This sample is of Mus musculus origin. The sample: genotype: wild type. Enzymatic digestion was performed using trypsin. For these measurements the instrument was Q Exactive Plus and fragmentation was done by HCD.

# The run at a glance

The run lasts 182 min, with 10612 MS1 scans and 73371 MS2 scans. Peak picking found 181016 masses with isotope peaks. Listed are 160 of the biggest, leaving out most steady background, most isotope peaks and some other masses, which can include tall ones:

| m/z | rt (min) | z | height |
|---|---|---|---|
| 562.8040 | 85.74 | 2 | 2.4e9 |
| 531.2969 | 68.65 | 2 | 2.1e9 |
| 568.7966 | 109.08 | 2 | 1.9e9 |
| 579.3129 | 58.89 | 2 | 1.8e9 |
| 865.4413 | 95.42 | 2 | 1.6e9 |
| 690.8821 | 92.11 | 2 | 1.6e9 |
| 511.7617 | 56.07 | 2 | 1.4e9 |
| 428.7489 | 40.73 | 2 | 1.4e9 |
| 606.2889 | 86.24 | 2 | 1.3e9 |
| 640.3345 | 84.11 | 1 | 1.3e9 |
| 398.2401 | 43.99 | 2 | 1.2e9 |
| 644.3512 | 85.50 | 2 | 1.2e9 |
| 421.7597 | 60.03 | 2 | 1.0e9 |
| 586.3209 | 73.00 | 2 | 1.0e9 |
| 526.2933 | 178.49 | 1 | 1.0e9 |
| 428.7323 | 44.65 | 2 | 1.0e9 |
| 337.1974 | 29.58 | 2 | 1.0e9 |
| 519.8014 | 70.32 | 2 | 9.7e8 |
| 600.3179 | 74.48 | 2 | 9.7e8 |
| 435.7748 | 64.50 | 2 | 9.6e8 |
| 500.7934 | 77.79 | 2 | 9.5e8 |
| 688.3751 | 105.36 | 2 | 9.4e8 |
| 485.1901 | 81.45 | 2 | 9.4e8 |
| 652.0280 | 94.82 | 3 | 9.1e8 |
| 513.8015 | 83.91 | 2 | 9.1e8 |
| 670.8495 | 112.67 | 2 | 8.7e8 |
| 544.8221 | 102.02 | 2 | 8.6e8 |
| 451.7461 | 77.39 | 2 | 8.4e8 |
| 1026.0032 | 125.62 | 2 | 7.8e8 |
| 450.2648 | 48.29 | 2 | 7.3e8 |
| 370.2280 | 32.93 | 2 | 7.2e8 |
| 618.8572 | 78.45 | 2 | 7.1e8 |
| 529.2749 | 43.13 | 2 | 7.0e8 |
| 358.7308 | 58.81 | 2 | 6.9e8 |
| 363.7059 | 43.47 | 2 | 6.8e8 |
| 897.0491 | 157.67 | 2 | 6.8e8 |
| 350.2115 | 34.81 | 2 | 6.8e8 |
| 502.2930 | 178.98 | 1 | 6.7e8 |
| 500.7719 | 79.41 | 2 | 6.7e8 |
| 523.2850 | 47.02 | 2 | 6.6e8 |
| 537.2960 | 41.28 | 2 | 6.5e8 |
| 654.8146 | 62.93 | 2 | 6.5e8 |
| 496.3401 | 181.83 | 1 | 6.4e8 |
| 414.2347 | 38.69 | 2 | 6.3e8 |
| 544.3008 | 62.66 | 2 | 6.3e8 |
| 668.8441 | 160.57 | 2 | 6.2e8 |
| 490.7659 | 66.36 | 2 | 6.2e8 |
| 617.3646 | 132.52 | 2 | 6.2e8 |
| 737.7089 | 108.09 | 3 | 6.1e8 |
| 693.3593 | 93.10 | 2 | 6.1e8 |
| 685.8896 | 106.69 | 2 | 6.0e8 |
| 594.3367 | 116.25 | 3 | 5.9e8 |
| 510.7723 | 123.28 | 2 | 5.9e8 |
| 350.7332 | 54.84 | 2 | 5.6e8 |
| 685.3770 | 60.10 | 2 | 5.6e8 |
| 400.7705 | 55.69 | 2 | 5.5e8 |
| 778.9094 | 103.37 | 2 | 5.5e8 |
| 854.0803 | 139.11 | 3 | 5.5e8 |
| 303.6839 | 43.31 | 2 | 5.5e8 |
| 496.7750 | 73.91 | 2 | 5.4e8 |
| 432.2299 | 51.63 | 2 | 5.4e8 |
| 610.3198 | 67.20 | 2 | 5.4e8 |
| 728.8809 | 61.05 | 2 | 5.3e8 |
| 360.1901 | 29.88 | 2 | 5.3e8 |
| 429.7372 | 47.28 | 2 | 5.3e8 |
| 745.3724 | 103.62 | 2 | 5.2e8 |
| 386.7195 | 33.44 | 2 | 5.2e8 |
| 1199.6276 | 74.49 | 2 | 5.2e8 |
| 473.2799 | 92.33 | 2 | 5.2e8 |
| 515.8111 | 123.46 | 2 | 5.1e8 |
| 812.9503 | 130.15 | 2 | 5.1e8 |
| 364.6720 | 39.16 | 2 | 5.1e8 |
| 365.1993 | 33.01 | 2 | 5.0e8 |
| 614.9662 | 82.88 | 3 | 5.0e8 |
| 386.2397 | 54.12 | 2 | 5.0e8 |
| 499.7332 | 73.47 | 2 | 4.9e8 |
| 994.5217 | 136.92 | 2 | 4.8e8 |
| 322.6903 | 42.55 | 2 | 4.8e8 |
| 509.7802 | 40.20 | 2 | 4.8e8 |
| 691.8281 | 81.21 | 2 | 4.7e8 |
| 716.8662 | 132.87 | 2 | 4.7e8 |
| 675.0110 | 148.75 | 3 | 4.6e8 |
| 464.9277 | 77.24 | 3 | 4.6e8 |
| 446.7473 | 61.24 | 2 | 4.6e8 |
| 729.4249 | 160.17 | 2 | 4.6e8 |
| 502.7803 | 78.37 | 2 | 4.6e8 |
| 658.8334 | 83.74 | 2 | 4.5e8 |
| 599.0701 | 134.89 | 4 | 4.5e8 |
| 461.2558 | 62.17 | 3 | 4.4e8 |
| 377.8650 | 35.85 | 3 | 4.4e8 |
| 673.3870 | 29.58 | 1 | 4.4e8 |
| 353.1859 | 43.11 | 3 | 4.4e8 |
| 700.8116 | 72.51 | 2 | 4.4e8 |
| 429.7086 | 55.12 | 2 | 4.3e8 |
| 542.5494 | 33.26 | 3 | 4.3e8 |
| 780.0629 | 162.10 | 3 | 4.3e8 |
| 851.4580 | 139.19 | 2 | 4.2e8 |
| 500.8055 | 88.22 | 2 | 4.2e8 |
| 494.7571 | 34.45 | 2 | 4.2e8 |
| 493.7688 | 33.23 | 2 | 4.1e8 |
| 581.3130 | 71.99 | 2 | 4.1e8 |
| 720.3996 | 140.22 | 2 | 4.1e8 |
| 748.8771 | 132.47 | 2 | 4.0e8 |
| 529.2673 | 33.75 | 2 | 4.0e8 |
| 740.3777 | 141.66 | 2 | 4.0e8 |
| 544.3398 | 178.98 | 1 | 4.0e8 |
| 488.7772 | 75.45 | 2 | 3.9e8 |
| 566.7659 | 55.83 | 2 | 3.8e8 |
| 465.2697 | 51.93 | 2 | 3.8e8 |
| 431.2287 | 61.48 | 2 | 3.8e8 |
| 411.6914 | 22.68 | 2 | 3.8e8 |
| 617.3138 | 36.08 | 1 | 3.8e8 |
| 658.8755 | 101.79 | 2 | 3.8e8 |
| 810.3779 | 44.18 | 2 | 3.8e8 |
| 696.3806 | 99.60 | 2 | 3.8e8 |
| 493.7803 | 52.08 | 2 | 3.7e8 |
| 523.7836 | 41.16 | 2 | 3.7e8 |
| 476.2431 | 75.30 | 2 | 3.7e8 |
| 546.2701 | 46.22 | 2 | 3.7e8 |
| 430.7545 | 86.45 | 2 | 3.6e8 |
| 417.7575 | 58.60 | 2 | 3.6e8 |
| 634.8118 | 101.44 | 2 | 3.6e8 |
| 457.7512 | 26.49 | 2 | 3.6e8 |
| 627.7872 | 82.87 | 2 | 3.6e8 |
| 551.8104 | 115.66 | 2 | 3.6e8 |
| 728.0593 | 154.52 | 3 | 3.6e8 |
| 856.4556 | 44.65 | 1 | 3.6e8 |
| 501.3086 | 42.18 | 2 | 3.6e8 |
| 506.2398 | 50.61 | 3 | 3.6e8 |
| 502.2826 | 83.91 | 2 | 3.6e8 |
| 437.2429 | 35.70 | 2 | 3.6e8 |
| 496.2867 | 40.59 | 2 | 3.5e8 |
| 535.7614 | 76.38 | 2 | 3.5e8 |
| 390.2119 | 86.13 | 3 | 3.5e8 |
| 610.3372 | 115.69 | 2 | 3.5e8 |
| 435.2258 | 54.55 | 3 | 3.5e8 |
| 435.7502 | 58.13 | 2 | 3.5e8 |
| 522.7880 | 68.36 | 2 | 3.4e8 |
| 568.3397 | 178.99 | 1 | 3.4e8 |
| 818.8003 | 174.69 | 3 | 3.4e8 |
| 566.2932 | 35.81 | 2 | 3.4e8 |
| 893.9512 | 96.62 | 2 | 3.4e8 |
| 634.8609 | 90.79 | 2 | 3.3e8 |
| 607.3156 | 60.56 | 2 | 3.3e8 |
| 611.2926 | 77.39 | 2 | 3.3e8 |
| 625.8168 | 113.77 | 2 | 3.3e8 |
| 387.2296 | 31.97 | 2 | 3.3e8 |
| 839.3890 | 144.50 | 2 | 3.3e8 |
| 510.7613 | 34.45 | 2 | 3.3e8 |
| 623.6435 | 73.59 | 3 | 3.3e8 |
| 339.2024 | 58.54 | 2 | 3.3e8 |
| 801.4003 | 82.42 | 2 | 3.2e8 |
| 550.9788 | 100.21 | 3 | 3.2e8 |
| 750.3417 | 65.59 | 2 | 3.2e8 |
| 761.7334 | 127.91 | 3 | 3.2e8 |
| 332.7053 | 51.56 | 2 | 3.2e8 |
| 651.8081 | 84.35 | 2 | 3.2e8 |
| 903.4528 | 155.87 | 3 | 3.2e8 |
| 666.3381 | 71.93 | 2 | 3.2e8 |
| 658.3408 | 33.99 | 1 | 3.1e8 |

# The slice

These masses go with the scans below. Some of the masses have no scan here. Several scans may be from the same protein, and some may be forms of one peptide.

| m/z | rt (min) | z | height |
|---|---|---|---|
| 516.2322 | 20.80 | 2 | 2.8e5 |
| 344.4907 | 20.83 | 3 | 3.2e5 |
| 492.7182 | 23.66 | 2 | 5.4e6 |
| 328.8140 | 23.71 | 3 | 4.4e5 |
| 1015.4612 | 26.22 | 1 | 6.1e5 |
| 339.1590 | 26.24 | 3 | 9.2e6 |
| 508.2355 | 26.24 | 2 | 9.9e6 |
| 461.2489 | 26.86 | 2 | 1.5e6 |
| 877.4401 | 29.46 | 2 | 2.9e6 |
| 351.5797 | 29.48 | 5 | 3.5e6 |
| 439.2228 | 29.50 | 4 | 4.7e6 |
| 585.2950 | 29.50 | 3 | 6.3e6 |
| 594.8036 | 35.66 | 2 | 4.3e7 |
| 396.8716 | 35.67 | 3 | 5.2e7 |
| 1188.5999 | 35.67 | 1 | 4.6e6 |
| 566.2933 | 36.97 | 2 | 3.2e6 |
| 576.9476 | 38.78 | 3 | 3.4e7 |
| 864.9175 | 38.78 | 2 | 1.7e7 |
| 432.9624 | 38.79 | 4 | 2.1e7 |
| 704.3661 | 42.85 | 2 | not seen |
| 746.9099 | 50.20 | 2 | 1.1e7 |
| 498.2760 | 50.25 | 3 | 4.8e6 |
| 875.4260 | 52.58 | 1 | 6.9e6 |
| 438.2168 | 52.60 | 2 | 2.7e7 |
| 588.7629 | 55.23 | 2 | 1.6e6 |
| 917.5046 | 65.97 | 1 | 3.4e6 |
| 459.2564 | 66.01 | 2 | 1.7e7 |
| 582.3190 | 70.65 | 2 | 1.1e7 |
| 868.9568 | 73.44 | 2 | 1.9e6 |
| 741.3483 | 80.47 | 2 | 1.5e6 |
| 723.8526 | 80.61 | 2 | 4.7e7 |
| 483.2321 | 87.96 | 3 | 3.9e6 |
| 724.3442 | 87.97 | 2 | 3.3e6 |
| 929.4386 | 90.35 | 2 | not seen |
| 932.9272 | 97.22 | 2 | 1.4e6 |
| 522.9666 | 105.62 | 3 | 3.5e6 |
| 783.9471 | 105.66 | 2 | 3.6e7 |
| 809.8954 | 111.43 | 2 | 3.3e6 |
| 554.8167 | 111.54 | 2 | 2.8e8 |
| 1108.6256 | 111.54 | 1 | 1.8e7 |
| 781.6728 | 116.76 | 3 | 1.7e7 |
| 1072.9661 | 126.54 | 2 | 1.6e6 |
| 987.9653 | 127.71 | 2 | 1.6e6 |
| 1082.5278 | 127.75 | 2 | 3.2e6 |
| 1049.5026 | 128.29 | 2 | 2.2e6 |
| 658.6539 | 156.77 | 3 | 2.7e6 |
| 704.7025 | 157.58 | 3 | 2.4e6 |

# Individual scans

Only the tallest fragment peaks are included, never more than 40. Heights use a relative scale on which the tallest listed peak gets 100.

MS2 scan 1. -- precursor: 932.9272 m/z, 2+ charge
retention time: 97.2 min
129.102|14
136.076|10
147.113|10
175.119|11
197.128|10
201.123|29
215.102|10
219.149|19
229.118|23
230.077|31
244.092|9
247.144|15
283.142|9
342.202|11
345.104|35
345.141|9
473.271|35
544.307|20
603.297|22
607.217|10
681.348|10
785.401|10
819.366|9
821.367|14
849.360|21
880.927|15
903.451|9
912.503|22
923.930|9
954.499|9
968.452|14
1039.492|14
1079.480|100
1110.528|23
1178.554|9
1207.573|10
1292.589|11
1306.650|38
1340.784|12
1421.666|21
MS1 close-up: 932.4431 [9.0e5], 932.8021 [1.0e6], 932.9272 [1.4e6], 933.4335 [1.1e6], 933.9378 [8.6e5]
Explained peaks:
147.113 → y1 +K
681.348 → y5
968.452 → y8 +SAE
1039.492 → y9 +A
1110.528 → y10 +A
1306.650 → y12 +PV
1421.666 → y13 +D
230.077 → b2 +ND
345.104 → b3 +D
129.102 → y1-H2O
136.076 → imm(Y)
Possible peptides:
#1 NDDVDPVAASAEYELEK, probability 0.99

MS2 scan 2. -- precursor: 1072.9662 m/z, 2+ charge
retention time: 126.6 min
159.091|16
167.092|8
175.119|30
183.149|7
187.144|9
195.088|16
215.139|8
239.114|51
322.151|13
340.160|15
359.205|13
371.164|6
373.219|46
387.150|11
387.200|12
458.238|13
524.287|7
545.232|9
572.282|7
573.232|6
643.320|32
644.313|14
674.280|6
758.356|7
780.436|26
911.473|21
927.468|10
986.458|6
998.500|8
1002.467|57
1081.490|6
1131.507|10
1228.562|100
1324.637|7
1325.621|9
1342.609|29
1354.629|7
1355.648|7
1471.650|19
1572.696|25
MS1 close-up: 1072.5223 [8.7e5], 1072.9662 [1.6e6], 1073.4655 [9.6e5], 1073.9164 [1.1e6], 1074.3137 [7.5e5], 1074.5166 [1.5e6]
Explained peaks:
175.119 → y1 +R
572.282 → y4 +SFY
643.320 → y5 +A
1002.467 → y8 +PFN[Deamidated]
1131.507 → y9 +E
1228.562 → y10 +P
1342.609 → y11 +N
1471.650 → y12 +E
1572.696 → y13 +T
387.150 → b4
573.232 → b5 +W
674.280 → b6 +T
545.232 → a5
159.091 → imm(W)
Possible peptides:
#1 AAEDWTENPEPFN[Deamidated]ASFYR, probability 0.98

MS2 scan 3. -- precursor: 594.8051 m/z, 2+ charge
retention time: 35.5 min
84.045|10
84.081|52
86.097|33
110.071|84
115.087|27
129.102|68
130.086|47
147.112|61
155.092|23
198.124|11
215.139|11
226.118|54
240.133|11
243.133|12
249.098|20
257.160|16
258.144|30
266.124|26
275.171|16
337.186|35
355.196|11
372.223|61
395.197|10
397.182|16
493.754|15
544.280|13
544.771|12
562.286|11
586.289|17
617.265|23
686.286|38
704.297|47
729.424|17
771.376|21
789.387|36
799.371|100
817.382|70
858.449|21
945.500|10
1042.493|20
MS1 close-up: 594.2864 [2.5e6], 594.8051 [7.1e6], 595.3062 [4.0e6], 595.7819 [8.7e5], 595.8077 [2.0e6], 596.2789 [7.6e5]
Explained peaks:
147.112 → y1 +K
275.171 → y2 +Q
372.223 → y3 +P
493.754 → y8 2+
544.280 → y9 2+ +T
397.182 → b3 +TTH[Carbamidomethyl]
617.265 → b5 +YG
704.297 → b6 +S
817.382 → b7 +L
1042.493 → b9 +PQ
129.102 → y1-H2O
130.086 → y1-NH3
257.160 → y2-H2O
258.144 → y2-NH3
355.196 → y3-NH3
686.286 → b6-H2O
799.371 → b7-H2O
789.387 → a7
586.289 → prec-NH3 2+
198.124 → internal PQ-CO
226.118 → internal PQ
84.045 → imm(Q-NH3)
84.081 → imm(K-NH3)
86.097 → imm(L/I)
110.071 → imm(H)
Possible peptides:
#1 TTH[Carbamidomethyl]YGSLPQK, probability 0.90

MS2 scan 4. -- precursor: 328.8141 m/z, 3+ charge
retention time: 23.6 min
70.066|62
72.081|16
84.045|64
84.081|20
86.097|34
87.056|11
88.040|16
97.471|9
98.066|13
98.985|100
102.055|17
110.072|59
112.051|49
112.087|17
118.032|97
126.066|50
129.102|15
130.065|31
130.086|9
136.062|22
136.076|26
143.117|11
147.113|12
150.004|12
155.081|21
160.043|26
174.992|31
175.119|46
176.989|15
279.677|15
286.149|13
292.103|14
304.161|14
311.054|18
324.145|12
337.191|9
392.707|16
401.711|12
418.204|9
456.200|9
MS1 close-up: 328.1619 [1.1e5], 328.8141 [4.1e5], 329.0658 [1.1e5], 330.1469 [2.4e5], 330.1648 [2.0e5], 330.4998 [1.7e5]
Explained peaks:
175.119 → y1 +R
304.161 → y2 +E
418.204 → y3 +N
324.145 → b2 +HW
286.149 → y2-H2O
84.045 → imm(E-H2O)
87.056 → imm(N)
88.040 → imm(D)
102.055 → imm(E)
110.072 → imm(H)
112.087 → imm(R-NH3)
Possible peptides:
#1 HWDQNER, probability 0.90

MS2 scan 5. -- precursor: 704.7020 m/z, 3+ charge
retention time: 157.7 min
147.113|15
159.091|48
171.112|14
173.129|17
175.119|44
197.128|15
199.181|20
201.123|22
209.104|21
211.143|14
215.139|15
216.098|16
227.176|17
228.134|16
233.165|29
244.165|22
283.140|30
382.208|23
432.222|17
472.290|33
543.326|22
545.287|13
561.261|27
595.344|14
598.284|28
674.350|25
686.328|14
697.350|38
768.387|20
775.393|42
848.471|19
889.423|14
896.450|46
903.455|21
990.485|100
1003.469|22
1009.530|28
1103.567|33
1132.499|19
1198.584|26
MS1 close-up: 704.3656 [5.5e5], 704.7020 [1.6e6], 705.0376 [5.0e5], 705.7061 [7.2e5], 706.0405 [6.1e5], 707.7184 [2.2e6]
Explained peaks:
175.119 → y1 +R
432.222 → y3 +QE
561.261 → y4 +E
674.350 → y5 +L
775.393 → y6 +T
903.455 → y7 +Q
990.485 → y8 +S
1103.567 → y9 +I
283.140 → b3 +PGQ
382.208 → b4 +V
598.284 → b6 +SE
697.350 → b7 +V
768.387 → b8 +A
896.450 → b9 +Q
1009.530 → b10 +L
171.112 → internal VA
173.129 → internal IS-CO
197.128 → internal TL-H2O
199.181 → internal LI-CO
201.123 → internal IS
215.139 → internal TL
216.098 → internal SQ
227.176 → internal LI
228.134 → internal QV
Possible peptides:
#1 PGQVSEVAQLISQTLEQER, probability 0.99

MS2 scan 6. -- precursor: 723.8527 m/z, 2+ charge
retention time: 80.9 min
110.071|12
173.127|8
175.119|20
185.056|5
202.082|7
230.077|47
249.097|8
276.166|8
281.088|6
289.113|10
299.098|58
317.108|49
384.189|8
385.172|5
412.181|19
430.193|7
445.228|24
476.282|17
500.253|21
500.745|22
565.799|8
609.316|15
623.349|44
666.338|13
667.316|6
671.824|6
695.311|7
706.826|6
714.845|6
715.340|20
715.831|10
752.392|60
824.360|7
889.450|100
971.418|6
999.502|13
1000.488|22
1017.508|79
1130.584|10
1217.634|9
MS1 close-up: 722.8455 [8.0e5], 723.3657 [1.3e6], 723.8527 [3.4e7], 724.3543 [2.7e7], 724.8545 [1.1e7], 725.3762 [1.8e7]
Explained peaks:
175.119 → y1 +R
276.166 → y2 +T
476.282 → y4 +SL
623.349 → y5 +F
752.392 → y6 +E
889.450 → y7 +H
445.228 → y7 2+
1017.508 → y8 +Q
1130.584 → y9 +I
565.799 → y9 2+
1217.634 → y10 +S
609.316 → y10 2+
666.338 → y11 2+ +N
230.077 → b2 +DN
317.108 → b3 +S
430.193 → b4 +I
695.311 → b6 +QH
971.418 → b8 +EF
999.502 → y8-H2O
1000.488 → y8-NH3
500.253 → y8-H2O 2+
500.745 → y8-NH3 2+
299.098 → b3-H2O
412.181 → b4-H2O
202.082 → a2
289.113 → a3
667.316 → a6
714.845 → prec-H2O 2+
715.340 → prec-NH3 2+
110.071 → imm(H)
Possible peptides:
#1 DNSIQHEFSLTR, probability 0.99

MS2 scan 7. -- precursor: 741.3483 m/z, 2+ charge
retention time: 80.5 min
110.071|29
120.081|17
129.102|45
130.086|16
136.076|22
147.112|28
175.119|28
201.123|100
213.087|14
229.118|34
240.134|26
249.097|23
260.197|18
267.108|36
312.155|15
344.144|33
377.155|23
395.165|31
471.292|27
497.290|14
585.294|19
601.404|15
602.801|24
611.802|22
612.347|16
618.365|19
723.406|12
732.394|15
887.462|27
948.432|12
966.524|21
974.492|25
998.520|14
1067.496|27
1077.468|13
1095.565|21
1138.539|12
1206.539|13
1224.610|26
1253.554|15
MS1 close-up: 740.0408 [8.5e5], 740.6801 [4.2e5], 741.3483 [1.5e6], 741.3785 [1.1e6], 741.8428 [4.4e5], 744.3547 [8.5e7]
Explained peaks:
147.112 → y1 +K
260.197 → y2 +L
1067.496 → y9
1138.539 → y10 +A
1253.554 → y11 +N[Deamidated]
229.118 → b2 +DL
344.144 → b3 +N[Deamidated]
129.102 → y1-H2O
130.086 → y1-NH3
201.123 → a2
120.081 → imm(F)
Possible peptides:
#1 DLN[Deamidated]ASDNNTEFLK, probability 0.75
#2 DLNASDNNTEFLK via the M+1 peak, probability 0.10

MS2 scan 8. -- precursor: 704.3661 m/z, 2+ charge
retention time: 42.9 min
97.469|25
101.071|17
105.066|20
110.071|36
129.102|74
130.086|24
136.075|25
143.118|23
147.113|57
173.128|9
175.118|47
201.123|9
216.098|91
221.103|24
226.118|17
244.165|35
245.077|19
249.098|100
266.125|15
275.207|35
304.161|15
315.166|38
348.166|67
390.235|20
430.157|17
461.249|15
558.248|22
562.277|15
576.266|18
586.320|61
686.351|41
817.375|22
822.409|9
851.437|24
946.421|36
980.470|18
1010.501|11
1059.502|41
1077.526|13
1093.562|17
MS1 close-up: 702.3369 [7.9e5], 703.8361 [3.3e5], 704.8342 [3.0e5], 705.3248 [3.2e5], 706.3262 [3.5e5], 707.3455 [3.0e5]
Explained peaks:
147.113 → y1 +K
586.320 → y5
851.437 → y7 +HQ
980.470 → y8 +E
1093.562 → y9 +L
216.098 → b2 +SQ
315.166 → b3 +V
822.409 → b7
129.102 → y1-H2O
130.086 → y1-NH3
101.071 → imm(Q)
110.071 → imm(H)
Possible peptides:
#1 SQVLEHQPDNIK, probability 0.99

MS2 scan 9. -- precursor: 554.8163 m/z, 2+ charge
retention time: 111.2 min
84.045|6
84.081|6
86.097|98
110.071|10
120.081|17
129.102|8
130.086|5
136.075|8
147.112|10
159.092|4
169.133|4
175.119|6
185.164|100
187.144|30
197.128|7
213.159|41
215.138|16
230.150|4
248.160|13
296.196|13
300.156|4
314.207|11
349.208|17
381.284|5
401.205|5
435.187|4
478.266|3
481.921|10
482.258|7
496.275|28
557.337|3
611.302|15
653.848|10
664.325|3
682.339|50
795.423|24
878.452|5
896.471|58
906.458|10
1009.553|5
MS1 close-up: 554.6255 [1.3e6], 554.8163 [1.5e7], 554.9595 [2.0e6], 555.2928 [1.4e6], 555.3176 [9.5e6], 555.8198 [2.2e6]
Explained peaks:
147.112 → y1 +K
248.160 → y2 +T
349.208 → y3 +T
496.275 → y4 +F
611.302 → y5 +N[Deamidated]
682.339 → y6 +A
795.423 → y7 +L
896.471 → y8 +T
1009.553 → y9 +L
213.159 → b2 +VL
314.207 → b3 +T
129.102 → y1-H2O
130.086 → y1-NH3
230.150 → y2-H2O
478.266 → y4-H2O
664.325 → y6-H2O
878.452 → y8-H2O
296.196 → b3-H2O
185.164 → a2
187.144 → internal LT-CO
197.128 → internal LT-H2O
215.138 → internal LT
300.156 → internal LAN[Deamidated]
401.205 → internal TLAN[Deamidated]
435.187 → internal AN[Deamidated]FT
84.081 → imm(K-NH3)
86.097 → imm(L/I)
120.081 → imm(F)
Possible peptides:
#1 VLTLAN[Deamidated]FTTK, probability 0.99

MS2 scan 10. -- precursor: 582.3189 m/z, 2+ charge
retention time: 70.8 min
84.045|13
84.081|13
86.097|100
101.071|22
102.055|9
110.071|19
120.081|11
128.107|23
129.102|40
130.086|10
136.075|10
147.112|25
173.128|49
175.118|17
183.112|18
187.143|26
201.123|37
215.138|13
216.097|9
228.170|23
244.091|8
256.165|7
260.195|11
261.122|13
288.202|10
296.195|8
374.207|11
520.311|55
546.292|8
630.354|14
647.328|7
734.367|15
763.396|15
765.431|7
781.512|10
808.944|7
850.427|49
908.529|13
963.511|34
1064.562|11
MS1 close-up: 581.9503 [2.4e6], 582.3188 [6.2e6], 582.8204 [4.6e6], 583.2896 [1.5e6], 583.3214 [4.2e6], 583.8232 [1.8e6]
Explained peaks:
147.112 → y1 +K
260.195 → y2 +I
520.311 → y4 +PY
763.396 → y6 +N[Deamidated]Q
850.427 → y7 +S
963.511 → y8 +L
1064.562 → y9 +T
201.123 → b2 +VT
129.102 → y1-H2O
130.086 → y1-NH3
183.112 → b2-H2O
296.195 → b3-H2O
173.128 → a2
187.143 → internal TL-CO
215.138 → internal TL
216.097 → internal N[Deamidated]Q-CO
244.091 → internal N[Deamidated]Q
261.122 → internal PY
374.207 → internal PYI
84.045 → imm(Q-NH3)
84.081 → imm(K-NH3)
86.097 → imm(L/I)
101.071 → imm(Q)
136.075 → imm(Y)
Possible peptides:
#1 VTLSN[Deamidated]QPYIK, probability 0.70
#2 VTLSNQ[Deamidated]PYIK, probability 0.30

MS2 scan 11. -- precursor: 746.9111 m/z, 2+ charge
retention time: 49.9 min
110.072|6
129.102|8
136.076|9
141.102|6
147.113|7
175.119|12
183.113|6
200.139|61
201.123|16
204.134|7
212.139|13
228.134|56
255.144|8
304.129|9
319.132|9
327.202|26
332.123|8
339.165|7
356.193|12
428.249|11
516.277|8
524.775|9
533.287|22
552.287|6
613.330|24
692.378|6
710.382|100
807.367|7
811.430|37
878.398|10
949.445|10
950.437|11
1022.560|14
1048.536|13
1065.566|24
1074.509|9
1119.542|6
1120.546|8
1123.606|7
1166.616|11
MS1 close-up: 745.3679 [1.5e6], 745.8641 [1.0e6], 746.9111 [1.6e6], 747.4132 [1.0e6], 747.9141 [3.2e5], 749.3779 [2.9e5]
Explained peaks:
147.113 → y1 +K
204.134 → y2 +G
516.277 → y5 +PSQ
613.330 → y6 +P
710.382 → y7 +P
811.430 → y8 +T
1065.566 → y10 +PR[Deamidated]
533.287 → y10 2+
1166.616 → y11 +T
228.134 → b2 +NI
327.202 → b3 +V
428.249 → b4 +T
129.102 → y1-H2O
692.378 → y7-H2O
1048.536 → y10-NH3
524.775 → y10-NH3 2+
200.139 → a2
183.113 → internal VT-H2O
201.123 → internal VT
255.144 → internal PR[Deamidated]
356.193 → internal TPR[Deamidated]
Possible peptides:
#1 NIVTPR[Deamidated]TPPPSQGK, probability 0.90

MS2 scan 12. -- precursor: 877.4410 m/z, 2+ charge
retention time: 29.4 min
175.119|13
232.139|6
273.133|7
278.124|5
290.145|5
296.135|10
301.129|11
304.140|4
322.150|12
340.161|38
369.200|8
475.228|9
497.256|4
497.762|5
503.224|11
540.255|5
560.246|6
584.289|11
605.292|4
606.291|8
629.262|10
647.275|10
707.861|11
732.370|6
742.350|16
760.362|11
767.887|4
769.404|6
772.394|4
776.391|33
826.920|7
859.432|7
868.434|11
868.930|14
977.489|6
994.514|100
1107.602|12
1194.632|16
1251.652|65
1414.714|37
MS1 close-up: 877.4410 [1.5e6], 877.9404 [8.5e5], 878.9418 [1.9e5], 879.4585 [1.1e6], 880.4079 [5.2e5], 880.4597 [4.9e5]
Explained peaks:
175.119 → y1 +R
232.139 → y2 +G
369.200 → y3 +H
497.256 → y4 +Q
584.289 → y5 +S
769.404 → y6 +K[Carbamidomethyl]
994.514 → y8 +PQ
497.762 → y8 2+
1107.602 → y9 +L
1194.632 → y10 +S
1251.652 → y11 +G
1414.714 → y12 +Y
707.861 → y12 2+
776.391 → y13 2+ +H
826.920 → y14 2+ +T
340.161 → b3 +TTH
503.224 → b4 +Y
560.246 → b5 +G
647.275 → b6 +S
760.362 → b7 +L
977.489 → y8-NH3
322.150 → b3-H2O
629.262 → b6-H2O
742.350 → b7-H2O
475.228 → a4
732.370 → a7
868.434 → prec-H2O 2+
868.930 → prec-NH3 2+
273.133 → internal HY-CO
301.129 → internal HY
Possible peptides:
#1 TTHYGSLPQK[Carbamidomethyl]SQHGR, probability 0.90

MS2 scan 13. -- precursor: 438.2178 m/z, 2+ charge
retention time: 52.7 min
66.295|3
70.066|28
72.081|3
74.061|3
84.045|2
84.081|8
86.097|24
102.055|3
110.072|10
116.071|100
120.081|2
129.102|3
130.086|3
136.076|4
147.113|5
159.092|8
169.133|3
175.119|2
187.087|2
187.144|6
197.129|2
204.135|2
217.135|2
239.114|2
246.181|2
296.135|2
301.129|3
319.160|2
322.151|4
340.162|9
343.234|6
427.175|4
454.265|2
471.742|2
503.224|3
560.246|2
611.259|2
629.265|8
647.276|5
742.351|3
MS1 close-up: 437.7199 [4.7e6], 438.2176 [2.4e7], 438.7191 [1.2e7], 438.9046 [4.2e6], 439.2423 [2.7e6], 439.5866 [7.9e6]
Against scan 12, this peptide measures about 878.45 Da lighter. Shared peaks include scan 12's b3, b4, b5 and b6. Moved by the same mass: scan 12's y8 to 116.071 (y1 here).
Explained peaks:
116.071 → y1 +P
340.162 → b3 +TTH
503.224 → b4 +Y
560.246 → b5 +G
647.276 → b6 +S
322.151 → b3-H2O
629.265 → b6-H2O
742.351 → b7-H2O
74.061 → a1
239.114 → internal TH
301.129 → internal HY
70.066 → imm(P)
86.097 → imm(L/I)
110.072 → imm(H)
136.076 → imm(Y)
Possible peptides:
#1 TTHYGSLP, probability 0.98

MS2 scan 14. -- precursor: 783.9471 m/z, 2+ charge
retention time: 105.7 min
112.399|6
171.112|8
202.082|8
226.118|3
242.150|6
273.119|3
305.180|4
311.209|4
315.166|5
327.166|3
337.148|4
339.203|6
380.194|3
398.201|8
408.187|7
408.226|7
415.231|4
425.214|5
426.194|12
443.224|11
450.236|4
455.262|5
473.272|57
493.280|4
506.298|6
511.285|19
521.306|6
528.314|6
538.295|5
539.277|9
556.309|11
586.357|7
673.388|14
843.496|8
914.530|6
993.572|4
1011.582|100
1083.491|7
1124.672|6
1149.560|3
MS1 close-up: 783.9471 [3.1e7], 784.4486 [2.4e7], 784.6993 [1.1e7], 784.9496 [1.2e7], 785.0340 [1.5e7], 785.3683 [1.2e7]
Explained peaks:
305.180 → y3 +SAK
473.272 → y5 +PA
586.357 → y6 +L
673.388 → y7 +S
843.496 → y9 +GI
914.530 → y10 +A
1011.582 → y11 +P
506.298 → y11 2+
1124.672 → y12 +L
171.112 → b2 +LG
242.150 → b3 +A
443.224 → b5 +SN
556.309 → b6 +L
455.262 → y5-H2O
993.572 → y11-H2O
425.214 → b5-H2O
426.194 → b5-NH3
538.295 → b6-H2O
539.277 → b6-NH3
415.231 → a5
528.314 → a6
202.082 → internal SN
226.118 → internal PAG
273.119 → internal ASN
315.166 → internal SNL
327.166 → internal PASA
339.203 → internal LPAG
Possible peptides:
#1 LGASNLPAGISLPASAK, probability 0.99

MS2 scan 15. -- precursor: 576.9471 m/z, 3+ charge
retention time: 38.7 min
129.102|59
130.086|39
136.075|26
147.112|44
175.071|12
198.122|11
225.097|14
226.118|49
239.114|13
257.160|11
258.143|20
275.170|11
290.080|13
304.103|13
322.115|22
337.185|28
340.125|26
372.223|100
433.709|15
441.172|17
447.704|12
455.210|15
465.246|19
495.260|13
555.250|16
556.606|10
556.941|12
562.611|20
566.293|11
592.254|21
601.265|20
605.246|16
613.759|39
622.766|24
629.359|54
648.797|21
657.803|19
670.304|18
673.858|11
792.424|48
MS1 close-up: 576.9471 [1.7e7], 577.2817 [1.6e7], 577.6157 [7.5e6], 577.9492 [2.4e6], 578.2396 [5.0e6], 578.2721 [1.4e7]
Relative to scan 3, the neutral mass is about 540.22 Da heavier. Shared peaks include that scan's y1, y2 and y3.
Explained peaks:
147.112 → y1 +K
275.170 → y2 +Q
372.223 → y3 +P
629.359 → y6 +GSL
792.424 → y7 +Y
465.246 → y8 2+ +H
566.293 → y10 2+ +TT
340.125 → b3 +DSH
441.172 → b4 +T
622.766 → b11 2+
129.102 → y1-H2O
130.086 → y1-NH3
257.160 → y2-H2O
258.143 → y2-NH3
322.115 → b3-H2O
613.759 → b11-H2O 2+
670.304 → b12-H2O 2+
175.071 → a2
198.122 → internal PQ-CO
225.097 → internal SH
226.118 → internal PQ
239.114 → internal HT
136.075 → imm(Y)
Possible peptides:
#1 DSHTR[Deamidated]TTHYGSLPQK, probability 0.90

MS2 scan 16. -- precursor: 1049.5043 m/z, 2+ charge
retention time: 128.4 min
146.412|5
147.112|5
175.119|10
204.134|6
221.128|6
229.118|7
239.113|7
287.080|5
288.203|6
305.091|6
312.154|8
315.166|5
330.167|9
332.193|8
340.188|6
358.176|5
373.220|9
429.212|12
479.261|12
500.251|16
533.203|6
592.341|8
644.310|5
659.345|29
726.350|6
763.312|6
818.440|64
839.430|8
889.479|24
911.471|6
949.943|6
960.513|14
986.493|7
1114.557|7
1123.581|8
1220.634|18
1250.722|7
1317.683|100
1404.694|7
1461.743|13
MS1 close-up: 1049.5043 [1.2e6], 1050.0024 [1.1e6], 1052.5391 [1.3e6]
Explained peaks:
147.112 → y1 +K
204.134 → y2 +G
332.193 → y3 +Q
479.261 → y4 +F
592.341 → y5 +L
818.440 → y7 +PE
889.479 → y8 +A
960.513 → y9 +A
1123.581 → y10 +Y
1220.634 → y11 +P
1317.683 → y12 +P
659.345 → y12 2+
1461.743 → y14 +GS
229.118 → b2 +LD
330.167 → b3 +T
315.166 → y3-NH3
312.154 → b3-H2O
763.312 → b7-H2O
287.080 → internal C[Carbamidomethyl]GS-H2O
305.091 → internal C[Carbamidomethyl]GS
340.188 → internal PEL
358.176 → internal PPY
429.212 → internal PPYA
500.251 → internal PPYAA
Possible peptides:
#1 LDTFC[Carbamidomethyl]GSPPYAAPELFQGK, probability 0.99

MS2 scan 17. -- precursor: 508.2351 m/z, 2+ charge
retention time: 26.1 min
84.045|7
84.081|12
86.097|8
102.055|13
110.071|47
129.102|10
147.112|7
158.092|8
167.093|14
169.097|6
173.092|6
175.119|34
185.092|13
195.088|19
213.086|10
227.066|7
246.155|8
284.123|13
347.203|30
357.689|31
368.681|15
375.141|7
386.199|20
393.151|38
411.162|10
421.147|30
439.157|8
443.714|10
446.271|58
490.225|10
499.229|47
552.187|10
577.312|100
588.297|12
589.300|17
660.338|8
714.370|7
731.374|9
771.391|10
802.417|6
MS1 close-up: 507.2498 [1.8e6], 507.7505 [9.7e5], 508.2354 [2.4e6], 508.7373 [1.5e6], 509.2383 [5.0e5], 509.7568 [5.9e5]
Explained peaks:
175.119 → y1 +R
246.155 → y2 +A
347.203 → y3 +T
446.271 → y4 +V
577.312 → y5 +M
714.370 → y6 +H
357.689 → y6 2+
771.391 → y7 +G
386.199 → y7 2+
443.714 → y8 2+ +D
439.157 → b4
158.092 → y1-NH3
227.066 → b2-H2O
421.147 → b4-H2O
552.187 → b5-H2O
102.055 → a1
411.162 → a4
499.229 → prec-H2O 2+
167.093 → internal GH-CO
173.092 → internal TA
195.088 → internal GH
84.045 → imm(E-H2O)
110.071 → imm(H)
Possible peptides:
#1 EDGHMVTAR, probability 0.99

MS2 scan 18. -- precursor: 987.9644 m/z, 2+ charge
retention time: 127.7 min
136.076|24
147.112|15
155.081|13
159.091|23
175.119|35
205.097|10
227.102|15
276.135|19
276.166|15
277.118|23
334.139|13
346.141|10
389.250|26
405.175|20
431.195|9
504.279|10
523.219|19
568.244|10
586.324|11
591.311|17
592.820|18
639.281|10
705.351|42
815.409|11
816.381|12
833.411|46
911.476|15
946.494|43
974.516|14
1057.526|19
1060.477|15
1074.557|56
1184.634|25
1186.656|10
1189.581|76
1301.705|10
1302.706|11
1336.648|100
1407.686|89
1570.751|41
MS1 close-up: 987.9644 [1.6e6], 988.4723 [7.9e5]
Explained peaks:
175.119 → y1 +R
276.166 → y2 +T
389.250 → y3 +I
504.279 → y4 +N[Deamidated]
591.311 → y5 +S
705.351 → y6 +N
833.411 → y7 +Q
946.494 → y8 +L
1074.557 → y9 +Q
1189.581 → y10 +D
1336.648 → y11 +F
1407.686 → y12 +A
1570.751 → y13 +Y
276.135 → b3 +AGF
405.175 → b4 +E
568.244 → b5 +Y
639.281 → b6 +A
815.409 → y7-H2O
816.381 → y7-NH3
1057.526 → y9-NH3
205.097 → internal GF
277.118 → internal FE
334.139 → internal GFE
136.076 → imm(Y)
Possible peptides:
#1 AGFEYAFDQLQNSN[Deamidated]ITR, probability 0.99

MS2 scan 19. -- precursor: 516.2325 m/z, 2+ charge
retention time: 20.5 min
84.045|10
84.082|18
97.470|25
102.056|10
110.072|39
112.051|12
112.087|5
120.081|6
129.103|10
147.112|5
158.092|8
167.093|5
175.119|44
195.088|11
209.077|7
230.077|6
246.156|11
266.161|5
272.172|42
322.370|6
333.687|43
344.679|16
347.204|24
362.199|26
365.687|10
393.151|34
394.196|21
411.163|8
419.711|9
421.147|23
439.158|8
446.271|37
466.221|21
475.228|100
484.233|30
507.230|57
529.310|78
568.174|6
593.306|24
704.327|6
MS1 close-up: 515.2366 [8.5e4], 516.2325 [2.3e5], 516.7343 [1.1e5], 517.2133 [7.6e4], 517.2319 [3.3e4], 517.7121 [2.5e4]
Relative to scan 17, this peptide measures about 15.99 Da heavier. The peaks in common include scan 17's b4, y1, y2, y3 and y4. Moved by the same mass, divided by the ion's charge: scan 17's y5 to 593.306, y6 2+ to 365.687, y7 2+ to 394.196.
Explained peaks:
175.119 → y1 +R
246.156 → y2 +A
347.204 → y3 +T
446.271 → y4 +V
593.306 → y5 +M[Oxidation]
365.687 → y6 2+ +H
394.196 → y7 2+ +G
439.158 → b4
158.092 → y1-NH3
529.310 → y5-CH4SO
333.687 → y6-CH4SO 2+
362.199 → y7-CH4SO 2+
421.147 → b4-H2O
568.174 → b5-H2O
102.056 → a1
411.163 → a4
484.233 → prec-CH4SO 2+
507.230 → prec-H2O 2+
84.045 → imm(E-H2O)
110.072 → imm(H)
112.087 → imm(R-NH3)
Possible peptides:
#1 EDGHM[Oxidation]VTAR, probability 0.99

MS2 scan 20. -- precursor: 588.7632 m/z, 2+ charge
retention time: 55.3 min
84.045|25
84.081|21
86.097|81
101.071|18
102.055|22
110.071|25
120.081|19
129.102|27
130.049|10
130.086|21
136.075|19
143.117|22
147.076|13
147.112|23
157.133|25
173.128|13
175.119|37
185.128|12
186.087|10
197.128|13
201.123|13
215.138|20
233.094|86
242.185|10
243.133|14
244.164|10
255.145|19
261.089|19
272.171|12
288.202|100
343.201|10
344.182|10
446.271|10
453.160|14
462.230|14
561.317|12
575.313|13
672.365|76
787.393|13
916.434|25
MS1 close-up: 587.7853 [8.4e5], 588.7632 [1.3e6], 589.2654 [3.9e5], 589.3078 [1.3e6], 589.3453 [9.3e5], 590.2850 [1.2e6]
Explained peaks:
175.119 → y1 +R
462.230 → y4 +TGE
575.313 → y5 +I
453.160 → b4-H2O
102.055 → a1
84.045 → imm(E-H2O)
86.097 → imm(L/I)
Possible peptides:
#1 EPEDMITGER, probability 0.90

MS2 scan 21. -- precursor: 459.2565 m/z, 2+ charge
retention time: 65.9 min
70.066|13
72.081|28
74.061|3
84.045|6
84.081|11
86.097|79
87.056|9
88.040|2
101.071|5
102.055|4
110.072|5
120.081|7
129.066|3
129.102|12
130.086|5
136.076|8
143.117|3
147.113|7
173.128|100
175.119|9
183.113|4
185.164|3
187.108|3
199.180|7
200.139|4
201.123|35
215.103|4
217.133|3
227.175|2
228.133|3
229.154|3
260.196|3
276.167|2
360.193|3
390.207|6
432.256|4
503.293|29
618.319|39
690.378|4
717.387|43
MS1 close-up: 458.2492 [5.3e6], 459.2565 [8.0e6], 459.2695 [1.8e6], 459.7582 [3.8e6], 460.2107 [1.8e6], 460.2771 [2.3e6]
Explained peaks:
175.119 → y1 +R
276.167 → y2 +T
390.207 → y3 +N
503.293 → y4 +L
618.319 → y5 +D
717.387 → y6 +V
201.123 → b2 +SL
183.113 → b2-H2O
173.128 → a2
187.108 → internal VD-CO
200.139 → internal LN-CO
215.103 → internal VD
228.133 → internal LN
72.081 → imm(V)
74.061 → imm(T)
86.097 → imm(L/I)
87.056 → imm(N)
88.040 → imm(D)
Possible peptides:
#1 SLVDLNTR, probability 0.99

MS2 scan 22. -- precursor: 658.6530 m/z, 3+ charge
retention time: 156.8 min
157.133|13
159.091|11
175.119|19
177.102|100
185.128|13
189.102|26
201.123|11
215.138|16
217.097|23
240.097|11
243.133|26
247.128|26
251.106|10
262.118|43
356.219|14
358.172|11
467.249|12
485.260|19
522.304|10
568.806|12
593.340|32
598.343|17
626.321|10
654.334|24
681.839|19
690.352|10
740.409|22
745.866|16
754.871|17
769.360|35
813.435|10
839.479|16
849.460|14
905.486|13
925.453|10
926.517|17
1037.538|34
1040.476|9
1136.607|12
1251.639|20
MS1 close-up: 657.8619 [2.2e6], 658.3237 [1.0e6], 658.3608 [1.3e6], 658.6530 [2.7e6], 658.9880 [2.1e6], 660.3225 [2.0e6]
Explained peaks: none
Possible peptides: none found

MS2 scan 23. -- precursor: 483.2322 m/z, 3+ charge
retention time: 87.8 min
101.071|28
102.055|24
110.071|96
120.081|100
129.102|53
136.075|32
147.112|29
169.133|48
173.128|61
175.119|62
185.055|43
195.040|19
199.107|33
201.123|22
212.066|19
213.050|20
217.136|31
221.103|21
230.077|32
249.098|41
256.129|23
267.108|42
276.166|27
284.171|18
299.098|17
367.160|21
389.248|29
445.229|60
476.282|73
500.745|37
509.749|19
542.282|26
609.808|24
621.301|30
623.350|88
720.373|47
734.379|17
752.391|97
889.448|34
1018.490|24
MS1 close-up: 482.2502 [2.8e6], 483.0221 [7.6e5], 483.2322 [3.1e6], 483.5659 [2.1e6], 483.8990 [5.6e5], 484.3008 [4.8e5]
Against scan 6, the neutral mass is about 0.98 Da heavier. The peaks in common include that scan's b2, y1, y2, y4, y5, y6, y7 and y7 2+. Shifted by that mass, divided by the ion's charge: that scan's y8 to 1018.490, y10 2+ to 609.808.
Explained peaks:
175.119 → y1 +R
276.166 → y2 +T
389.248 → y3 +L
476.282 → y4 +S
623.350 → y5 +F
752.391 → y6 +E
889.448 → y7 +H
445.229 → y7 2+
1018.490 → y8 +Q[Deamidated]
509.749 → y8 2+
609.808 → y10 2+ +SI
230.077 → b2 +DN
734.379 → y6-H2O
500.745 → y8-H2O 2+
212.066 → b2-H2O
213.050 → b2-NH3
299.098 → b3-H2O
173.128 → internal SI-CO
201.123 → internal SI
267.108 → internal Q[Deamidated]H
102.055 → imm(E)
110.071 → imm(H)
120.081 → imm(F)
Possible peptides:
#1 DNSIQ[Deamidated]HEFSLTR, probability 0.99

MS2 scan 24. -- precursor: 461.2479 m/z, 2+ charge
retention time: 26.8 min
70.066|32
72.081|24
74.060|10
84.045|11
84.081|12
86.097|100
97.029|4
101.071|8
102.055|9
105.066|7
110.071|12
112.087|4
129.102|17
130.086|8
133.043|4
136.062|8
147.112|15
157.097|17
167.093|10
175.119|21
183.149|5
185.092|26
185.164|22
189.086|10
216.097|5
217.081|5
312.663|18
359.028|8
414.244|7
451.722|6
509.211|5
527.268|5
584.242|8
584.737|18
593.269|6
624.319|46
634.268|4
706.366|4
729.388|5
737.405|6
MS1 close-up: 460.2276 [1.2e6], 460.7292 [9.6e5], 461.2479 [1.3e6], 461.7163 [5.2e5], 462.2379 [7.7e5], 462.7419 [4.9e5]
Explained peaks:
175.119 → y1 +R
527.268 → y4 +SH[Carbamidomethyl]A
624.319 → y5 +P
312.663 → y5 2+
737.405 → y6 +L
185.092 → b2 +SP
157.097 → a2
70.066 → imm(P)
86.097 → imm(L/I)
110.071 → imm(H)
112.087 → imm(R-NH3)
Possible peptides:
#1 SPLPSH[Carbamidomethyl]AR, probability 0.70

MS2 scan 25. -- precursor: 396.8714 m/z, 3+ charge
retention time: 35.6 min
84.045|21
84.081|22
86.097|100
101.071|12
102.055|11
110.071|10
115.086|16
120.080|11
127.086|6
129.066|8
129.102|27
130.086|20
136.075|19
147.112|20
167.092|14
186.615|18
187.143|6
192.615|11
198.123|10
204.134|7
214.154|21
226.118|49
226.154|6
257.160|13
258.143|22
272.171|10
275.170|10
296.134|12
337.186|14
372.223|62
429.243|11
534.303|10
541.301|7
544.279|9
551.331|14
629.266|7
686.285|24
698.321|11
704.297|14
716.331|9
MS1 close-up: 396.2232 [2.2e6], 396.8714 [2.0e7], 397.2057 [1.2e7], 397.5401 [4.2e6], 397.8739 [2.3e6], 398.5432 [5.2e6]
The same neutral mass as scan 3, in a different charge state and at about the same time. The peaks in common include scan 3's b6, y1, y2, y3 and y9 2+.
Explained peaks:
147.112 → y1 +K
275.170 → y2 +Q
372.223 → y3 +P
186.615 → y3 2+
544.279 → y9 2+
704.297 → b6
129.102 → y1-H2O
130.086 → y1-NH3
257.160 → y2-H2O
258.143 → y2-NH3
686.285 → b6-H2O
198.123 → internal PQ-CO
226.118 → internal PQ
296.134 → internal TH[Carbamidomethyl]
84.045 → imm(Q-NH3)
84.081 → imm(K-NH3)
86.097 → imm(L/I)
101.071 → imm(Q)
110.071 → imm(H)
136.075 → imm(Y)
Possible peptides:
#1 TTH[Carbamidomethyl]YGSLPQK, probability 0.60
#2 [Carbamidomethyl]-TTHYGSLPQK, probability 0.10

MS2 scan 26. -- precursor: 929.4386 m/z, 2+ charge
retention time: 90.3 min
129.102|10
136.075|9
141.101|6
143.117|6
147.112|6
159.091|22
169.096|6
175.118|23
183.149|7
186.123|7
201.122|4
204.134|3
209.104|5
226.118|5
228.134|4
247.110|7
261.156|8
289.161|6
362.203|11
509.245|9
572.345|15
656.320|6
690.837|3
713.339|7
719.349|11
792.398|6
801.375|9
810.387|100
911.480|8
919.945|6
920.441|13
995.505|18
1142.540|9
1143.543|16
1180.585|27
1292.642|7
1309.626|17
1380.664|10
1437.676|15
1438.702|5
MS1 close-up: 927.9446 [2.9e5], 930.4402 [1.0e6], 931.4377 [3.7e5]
Explained peaks:
175.118 → y1 +R
289.161 → y3 +GG
509.245 → y5 +GY
656.320 → y6 +F
713.339 → y7 +G
810.387 → y8 +P
995.505 → y9 +K[Carbamidomethyl]
1180.585 → y11 +GQ
1309.626 → y12 +E
1380.664 → y13 +A
690.837 → y13 2+
1437.676 → y14 +G
719.349 → y14 2+
920.441 → prec-H2O 2+
136.075 → imm(Y)
159.091 → imm(W)
Possible peptides:
#1 FSWGAEGQK[Carbamidomethyl]PGFGYGGR, probability 0.90

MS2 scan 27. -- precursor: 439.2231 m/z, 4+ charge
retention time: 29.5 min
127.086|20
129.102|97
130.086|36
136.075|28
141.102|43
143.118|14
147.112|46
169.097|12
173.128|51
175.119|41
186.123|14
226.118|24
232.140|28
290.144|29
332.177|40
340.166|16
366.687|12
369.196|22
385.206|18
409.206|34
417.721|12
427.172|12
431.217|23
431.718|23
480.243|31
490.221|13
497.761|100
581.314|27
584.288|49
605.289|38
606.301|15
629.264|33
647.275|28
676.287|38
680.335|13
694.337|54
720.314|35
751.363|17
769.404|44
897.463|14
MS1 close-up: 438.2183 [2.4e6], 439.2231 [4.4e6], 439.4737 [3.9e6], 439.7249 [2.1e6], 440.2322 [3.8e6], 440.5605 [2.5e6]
The same neutral mass as scan 12, in a different charge state and at about the same time. Shared peaks include that scan's b6, y1, y2, y3, y5, y6 and y8 2+.
Explained peaks:
175.119 → y1 +R
232.140 → y2 +G
369.196 → y3 +H
584.288 → y5 +SQ
769.404 → y6 +K[Carbamidomethyl]
385.206 → y6 2+
897.463 → y7 +Q
497.761 → y8 2+ +P
332.177 → y8 3+
647.275 → b6
629.264 → b6-H2O
136.075 → imm(Y)
Possible peptides:
#1 TTHYGSLPQK[Carbamidomethyl]SQHGR, probability 0.90

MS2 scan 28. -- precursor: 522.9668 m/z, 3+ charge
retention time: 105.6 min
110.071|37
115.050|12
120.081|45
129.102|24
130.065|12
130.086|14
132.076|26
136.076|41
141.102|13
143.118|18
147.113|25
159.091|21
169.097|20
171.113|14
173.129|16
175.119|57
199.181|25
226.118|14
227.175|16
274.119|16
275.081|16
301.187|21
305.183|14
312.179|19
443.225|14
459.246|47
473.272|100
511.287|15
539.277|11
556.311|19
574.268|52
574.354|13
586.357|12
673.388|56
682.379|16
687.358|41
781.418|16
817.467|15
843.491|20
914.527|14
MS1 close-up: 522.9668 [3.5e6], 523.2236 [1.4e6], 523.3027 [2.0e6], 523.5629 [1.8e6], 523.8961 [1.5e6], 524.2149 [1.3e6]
Same neutral mass as scan 14, in a different charge state and at about the same time. The peaks in common include scan 14's b5, b6, y3, y5, y6, y7, y9 and y10.
Explained peaks:
147.113 → y1 +K
305.183 → y3 +SA
473.272 → y5 +PA
586.357 → y6 +L
673.388 → y7 +S
843.491 → y9 +GI
914.527 → y10 +A
171.113 → b2 +LG
443.225 → b5 +ASN
556.311 → b6 +L
781.418 → b9 +PAG
129.102 → y1-H2O
130.086 → y1-NH3
539.277 → b6-NH3
143.118 → a2
226.118 → internal PAG
Possible peptides:
#1 LGASNLPAGISLPASAK, probability 0.99

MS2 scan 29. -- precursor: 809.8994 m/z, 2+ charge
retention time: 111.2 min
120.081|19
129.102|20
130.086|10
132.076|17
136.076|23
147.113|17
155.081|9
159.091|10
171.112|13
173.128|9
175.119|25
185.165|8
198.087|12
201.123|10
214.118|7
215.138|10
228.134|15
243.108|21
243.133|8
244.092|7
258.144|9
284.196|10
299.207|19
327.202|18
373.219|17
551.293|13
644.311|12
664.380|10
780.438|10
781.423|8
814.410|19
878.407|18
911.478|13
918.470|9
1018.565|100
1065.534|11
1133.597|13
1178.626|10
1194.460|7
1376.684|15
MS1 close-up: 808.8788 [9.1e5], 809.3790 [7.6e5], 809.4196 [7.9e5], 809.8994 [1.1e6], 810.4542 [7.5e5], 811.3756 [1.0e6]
Explained peaks:
175.119 → y1 +R
551.293 → y4 +TQF
664.380 → y5 +L
1018.565 → y9
1133.597 → y10 +D
1376.684 → y12 +NE
243.108 → b2 +[Carbamidomethyl]-GQ
258.144 → internal GSL
120.081 → imm(F)
Possible peptides:
#1 [Carbamidomethyl]-GQNEDPGSLLTQFR, probability 0.35

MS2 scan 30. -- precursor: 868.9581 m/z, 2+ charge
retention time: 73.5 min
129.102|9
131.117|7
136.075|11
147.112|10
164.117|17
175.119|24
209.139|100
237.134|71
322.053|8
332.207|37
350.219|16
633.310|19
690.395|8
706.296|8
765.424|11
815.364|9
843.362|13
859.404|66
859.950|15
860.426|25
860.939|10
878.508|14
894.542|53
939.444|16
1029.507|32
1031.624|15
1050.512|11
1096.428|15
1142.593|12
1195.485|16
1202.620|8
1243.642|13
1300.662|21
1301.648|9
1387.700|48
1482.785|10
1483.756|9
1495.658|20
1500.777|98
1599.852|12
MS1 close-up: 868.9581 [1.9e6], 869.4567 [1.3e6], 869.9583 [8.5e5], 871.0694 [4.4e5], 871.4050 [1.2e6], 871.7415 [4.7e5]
Explained peaks:
175.119 → y1 +R
633.310 → y4 +H[Carbamidomethyl]TY
859.404 → y6 +PE
1029.507 → y8 +GI
1142.593 → y9 +L
1243.642 → y10 +T
1300.662 → y11 +G
1387.700 → y12 +S
1500.777 → y13 +L
1599.852 → y14 +V
237.134 → b2 +HV
350.219 → b3 +L
765.424 → b8
878.508 → b9 +I
1483.756 → y13-NH3
332.207 → b3-H2O
690.395 → b7-H2O
209.139 → a2
859.950 → prec-H2O 2+
136.075 → imm(Y)
Possible peptides:
#1 HVLSGTLGIPEH[Carbamidomethyl]TYR, probability 0.70

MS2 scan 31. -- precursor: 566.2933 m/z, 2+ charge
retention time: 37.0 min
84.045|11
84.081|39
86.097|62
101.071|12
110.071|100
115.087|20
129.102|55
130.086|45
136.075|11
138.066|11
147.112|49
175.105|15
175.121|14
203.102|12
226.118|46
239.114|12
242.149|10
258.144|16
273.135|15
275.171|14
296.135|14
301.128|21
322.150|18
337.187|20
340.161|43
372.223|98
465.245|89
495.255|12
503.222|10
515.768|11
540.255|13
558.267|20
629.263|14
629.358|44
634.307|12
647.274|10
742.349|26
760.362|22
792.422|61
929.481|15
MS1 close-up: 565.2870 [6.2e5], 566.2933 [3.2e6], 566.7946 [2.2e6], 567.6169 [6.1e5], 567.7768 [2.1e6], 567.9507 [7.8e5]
Relative to scan 3, the neutral mass is about 57.02 Da lighter. Shared peaks include that scan's y1, y2 and y3. Shifted by that mass, divided by the ion's charge: that scan's b3 to 340.161, b6 to 647.274, b7 to 760.362, y8 2+ to 465.245, y9 2+ to 515.768.
Explained peaks:
147.112 → y1 +K
275.171 → y2 +Q
372.223 → y3 +P
629.358 → y6 +GSL
792.422 → y7 +Y
929.481 → y8 +H
465.245 → y8 2+
515.768 → y9 2+ +T
203.102 → b2 +TT
340.161 → b3 +H
503.222 → b4 +Y
647.274 → b6 +GS
760.362 → b7 +L
129.102 → y1-H2O
130.086 → y1-NH3
258.144 → y2-NH3
322.150 → b3-H2O
629.263 → b6-H2O
742.349 → b7-H2O
175.105 → a2
226.118 → internal PQ
239.114 → internal TH
273.135 → internal HY-CO
301.128 → internal HY
84.045 → imm(Q-NH3)
84.081 → imm(K-NH3)
86.097 → imm(L/I)
101.071 → imm(Q)
110.071 → imm(H)
136.075 → imm(Y)
Possible peptides:
#1 TTHYGSLPQK, probability 0.99

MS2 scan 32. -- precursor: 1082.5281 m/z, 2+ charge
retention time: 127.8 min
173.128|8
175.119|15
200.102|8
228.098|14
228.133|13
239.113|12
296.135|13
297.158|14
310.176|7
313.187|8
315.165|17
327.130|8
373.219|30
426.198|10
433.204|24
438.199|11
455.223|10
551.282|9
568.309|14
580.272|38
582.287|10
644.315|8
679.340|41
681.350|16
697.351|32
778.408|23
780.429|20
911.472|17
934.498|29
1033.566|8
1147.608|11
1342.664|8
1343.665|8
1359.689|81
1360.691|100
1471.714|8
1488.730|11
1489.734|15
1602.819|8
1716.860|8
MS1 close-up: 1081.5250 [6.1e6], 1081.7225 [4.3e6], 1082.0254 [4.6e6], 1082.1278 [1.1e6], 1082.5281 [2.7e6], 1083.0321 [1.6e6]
Explained peaks:
175.119 → y1 +R
679.340 → b6
911.472 → y15-H2O 2+
296.135 → a3
Possible peptides:
#1 DHALLEEQSKQQSN[Deamidated]EHLR via the M+1 peak, probability 0.25
#2 DHALLEEQSKQ[Deamidated]QSNEHLR via the M+1 peak, probability 0.10
#3 DHALLEEQSKQQ[Deamidated]SNEHLR via the M+1 peak, probability 0.05
#4 DHALLEEQ[Deamidated]SKQQSNEHLR via the M+1 peak, probability 0.05

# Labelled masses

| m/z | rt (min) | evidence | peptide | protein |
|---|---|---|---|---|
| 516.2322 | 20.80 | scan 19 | EDGHM[Oxidation]VTAR | Mtarc2 |
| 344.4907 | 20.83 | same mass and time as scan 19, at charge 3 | EDGHM[Oxidation]VTAR | Mtarc2 |
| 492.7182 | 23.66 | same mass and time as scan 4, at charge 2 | HWDQNER | Slc3a2 |
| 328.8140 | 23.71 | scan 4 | HWDQNER | Slc3a2 |
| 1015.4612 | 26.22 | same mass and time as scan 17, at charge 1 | EDGHMVTAR | Mtarc2 |
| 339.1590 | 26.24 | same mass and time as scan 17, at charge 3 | EDGHMVTAR | Mtarc2 |
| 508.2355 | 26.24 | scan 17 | EDGHMVTAR | Mtarc2 |
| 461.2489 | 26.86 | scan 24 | SPLPSH[Carbamidomethyl]AR (uncertain) | Mbp, if the peptide is right |
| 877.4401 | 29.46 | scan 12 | TTHYGSLPQK[Carbamidomethyl]SQHGR | Mbp (or a close relative) |
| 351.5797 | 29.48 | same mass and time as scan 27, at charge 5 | TTHYGSLPQK[Carbamidomethyl]SQHGR | Mbp (or a close relative) |
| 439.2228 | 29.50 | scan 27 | TTHYGSLPQK[Carbamidomethyl]SQHGR | Mbp (or a close relative) |
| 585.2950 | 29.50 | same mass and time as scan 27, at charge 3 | TTHYGSLPQK[Carbamidomethyl]SQHGR | Mbp (or a close relative) |
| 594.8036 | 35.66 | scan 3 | TTH[Carbamidomethyl]YGSLPQK | Mbp (or a close relative) |
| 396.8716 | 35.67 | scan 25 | TTH[Carbamidomethyl]YGSLPQK (uncertain) | Mbp (or a close relative), if the peptide is right |
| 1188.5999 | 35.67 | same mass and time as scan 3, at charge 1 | TTH[Carbamidomethyl]YGSLPQK | Mbp (or a close relative) |
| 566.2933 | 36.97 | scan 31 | TTHYGSLPQK | Mbp (or a close relative) |
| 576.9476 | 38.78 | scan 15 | DSHTR[Deamidated]TTHYGSLPQK | Mbp (or a close relative) |
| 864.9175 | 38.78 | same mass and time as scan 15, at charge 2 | DSHTR[Deamidated]TTHYGSLPQK | Mbp (or a close relative) |
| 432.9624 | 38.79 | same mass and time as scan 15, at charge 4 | DSHTR[Deamidated]TTHYGSLPQK | Mbp (or a close relative) |
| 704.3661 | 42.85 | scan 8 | SQVLEHQPDNIK | Fkbp8 |
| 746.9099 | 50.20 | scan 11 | NIVTPR[Deamidated]TPPPSQGK | Mbp (or a close relative) |
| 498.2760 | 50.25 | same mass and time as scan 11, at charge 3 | NIVTPR[Deamidated]TPPPSQGK | Mbp (or a close relative) |
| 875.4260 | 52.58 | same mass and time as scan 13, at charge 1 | TTHYGSLP | Mbp (or a close relative) |
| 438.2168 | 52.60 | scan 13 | TTHYGSLP | Mbp (or a close relative) |
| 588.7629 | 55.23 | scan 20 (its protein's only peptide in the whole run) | EPEDMITGER | Fry (rests on one peptide) |
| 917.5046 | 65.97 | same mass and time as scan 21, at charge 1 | SLVDLNTR | Mtarc2 |
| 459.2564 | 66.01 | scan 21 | SLVDLNTR | Mtarc2 |
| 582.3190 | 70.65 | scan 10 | VTLSN[Deamidated]QPYIK (site uncertain) | Thy1 |
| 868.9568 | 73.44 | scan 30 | HVLSGTLGIPEH[Carbamidomethyl]TYR (uncertain) | Thy1, if the peptide is right |
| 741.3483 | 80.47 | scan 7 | DLN[Deamidated]ASDNNTEFLK (uncertain) | Cacna2d2 |
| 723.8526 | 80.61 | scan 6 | DNSIQHEFSLTR | Thy1 |
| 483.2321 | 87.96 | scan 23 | DNSIQ[Deamidated]HEFSLTR | Thy1 |
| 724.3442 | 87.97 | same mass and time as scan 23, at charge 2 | DNSIQ[Deamidated]HEFSLTR | Thy1 |
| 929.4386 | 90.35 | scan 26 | FSWGAEGQK[Carbamidomethyl]PGFGYGGR | Mbp (or a close relative) |
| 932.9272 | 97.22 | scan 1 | NDDVDPVAASAEYELEK | Ppp1r9a |
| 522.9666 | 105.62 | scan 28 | LGASNLPAGISLPASAK | Slc3a2 |
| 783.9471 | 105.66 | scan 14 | LGASNLPAGISLPASAK | Slc3a2 |
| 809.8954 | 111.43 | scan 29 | [Carbamidomethyl]-GQNEDPGSLLTQFR (only a guess) | Slc3a2, if the peptide is right |
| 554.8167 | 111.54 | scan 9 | VLTLAN[Deamidated]FTTK | Thy1 |
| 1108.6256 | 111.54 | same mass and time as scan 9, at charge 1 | VLTLAN[Deamidated]FTTK | Thy1 |
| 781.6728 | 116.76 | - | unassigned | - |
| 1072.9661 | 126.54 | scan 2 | AAEDWTENPEPFN[Deamidated]ASFYR | Cacna2d2 |
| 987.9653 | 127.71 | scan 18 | AGFEYAFDQLQNSN[Deamidated]ITR | Cacna2d2 |
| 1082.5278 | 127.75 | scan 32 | DHALLEEQSKQQSN[Deamidated]EHLR via the M+1 peak (only a guess) | Actn4, if the peptide is right |
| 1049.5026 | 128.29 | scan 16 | LDTFC[Carbamidomethyl]GSPPYAAPELFQGK | Mark2 (or a close relative) |
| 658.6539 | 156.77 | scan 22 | unassigned | - |
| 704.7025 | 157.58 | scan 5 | PGQVSEVAQLISQTLEQER | Ppp1r9a |

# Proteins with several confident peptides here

- Scans 1 and 5: 2 peptides of Neurabin-1 (Ppp1r9a, H3BJD6). These scans cover residues 480-496 and 594-612 of its 1292 residues.
- Scans 2, 7 and 18: 3 peptides of Voltage-dependent calcium channel subunit alpha-2/delta-2 (Cacna2d2, Q6PHS9). These scans cover residues 376-392, 697-709 and 777-794 of its 1154 residues.
- Scans 3, 11, 12, 13, 15, 26, 27 and 31: 6 peptides of Isoform 4 of Myelin basic protein (Mbp, P04370-4). These scans cover residues 84-103, 116-129 and 138-154 of its 195 residues. Each could also come from a close relative. Scans 24 and 25 may belong here too.
- Scans 4, 14 and 28: 2 peptides of Amino acid transporter heavy chain SLC3A2 (Slc3a2, P10852). These scans cover residues 449-455 and 471-487 of its 526 residues. Scan 29 may belong here too.
- Scans 6, 9, 10 and 23: 3 peptides of Thy-1 membrane glycoprotein (Thy1, P01831). These scans cover residues 46-57 and 79-98 of its 162 residues. Scan 30 may belong here too.
- Scans 17, 19 and 21: 2 peptides of Mitochondrial amidoxime reducing component 2 (Mtarc2, Q922Q1). These scans cover residues 98-106 and 221-228 of its 338 residues.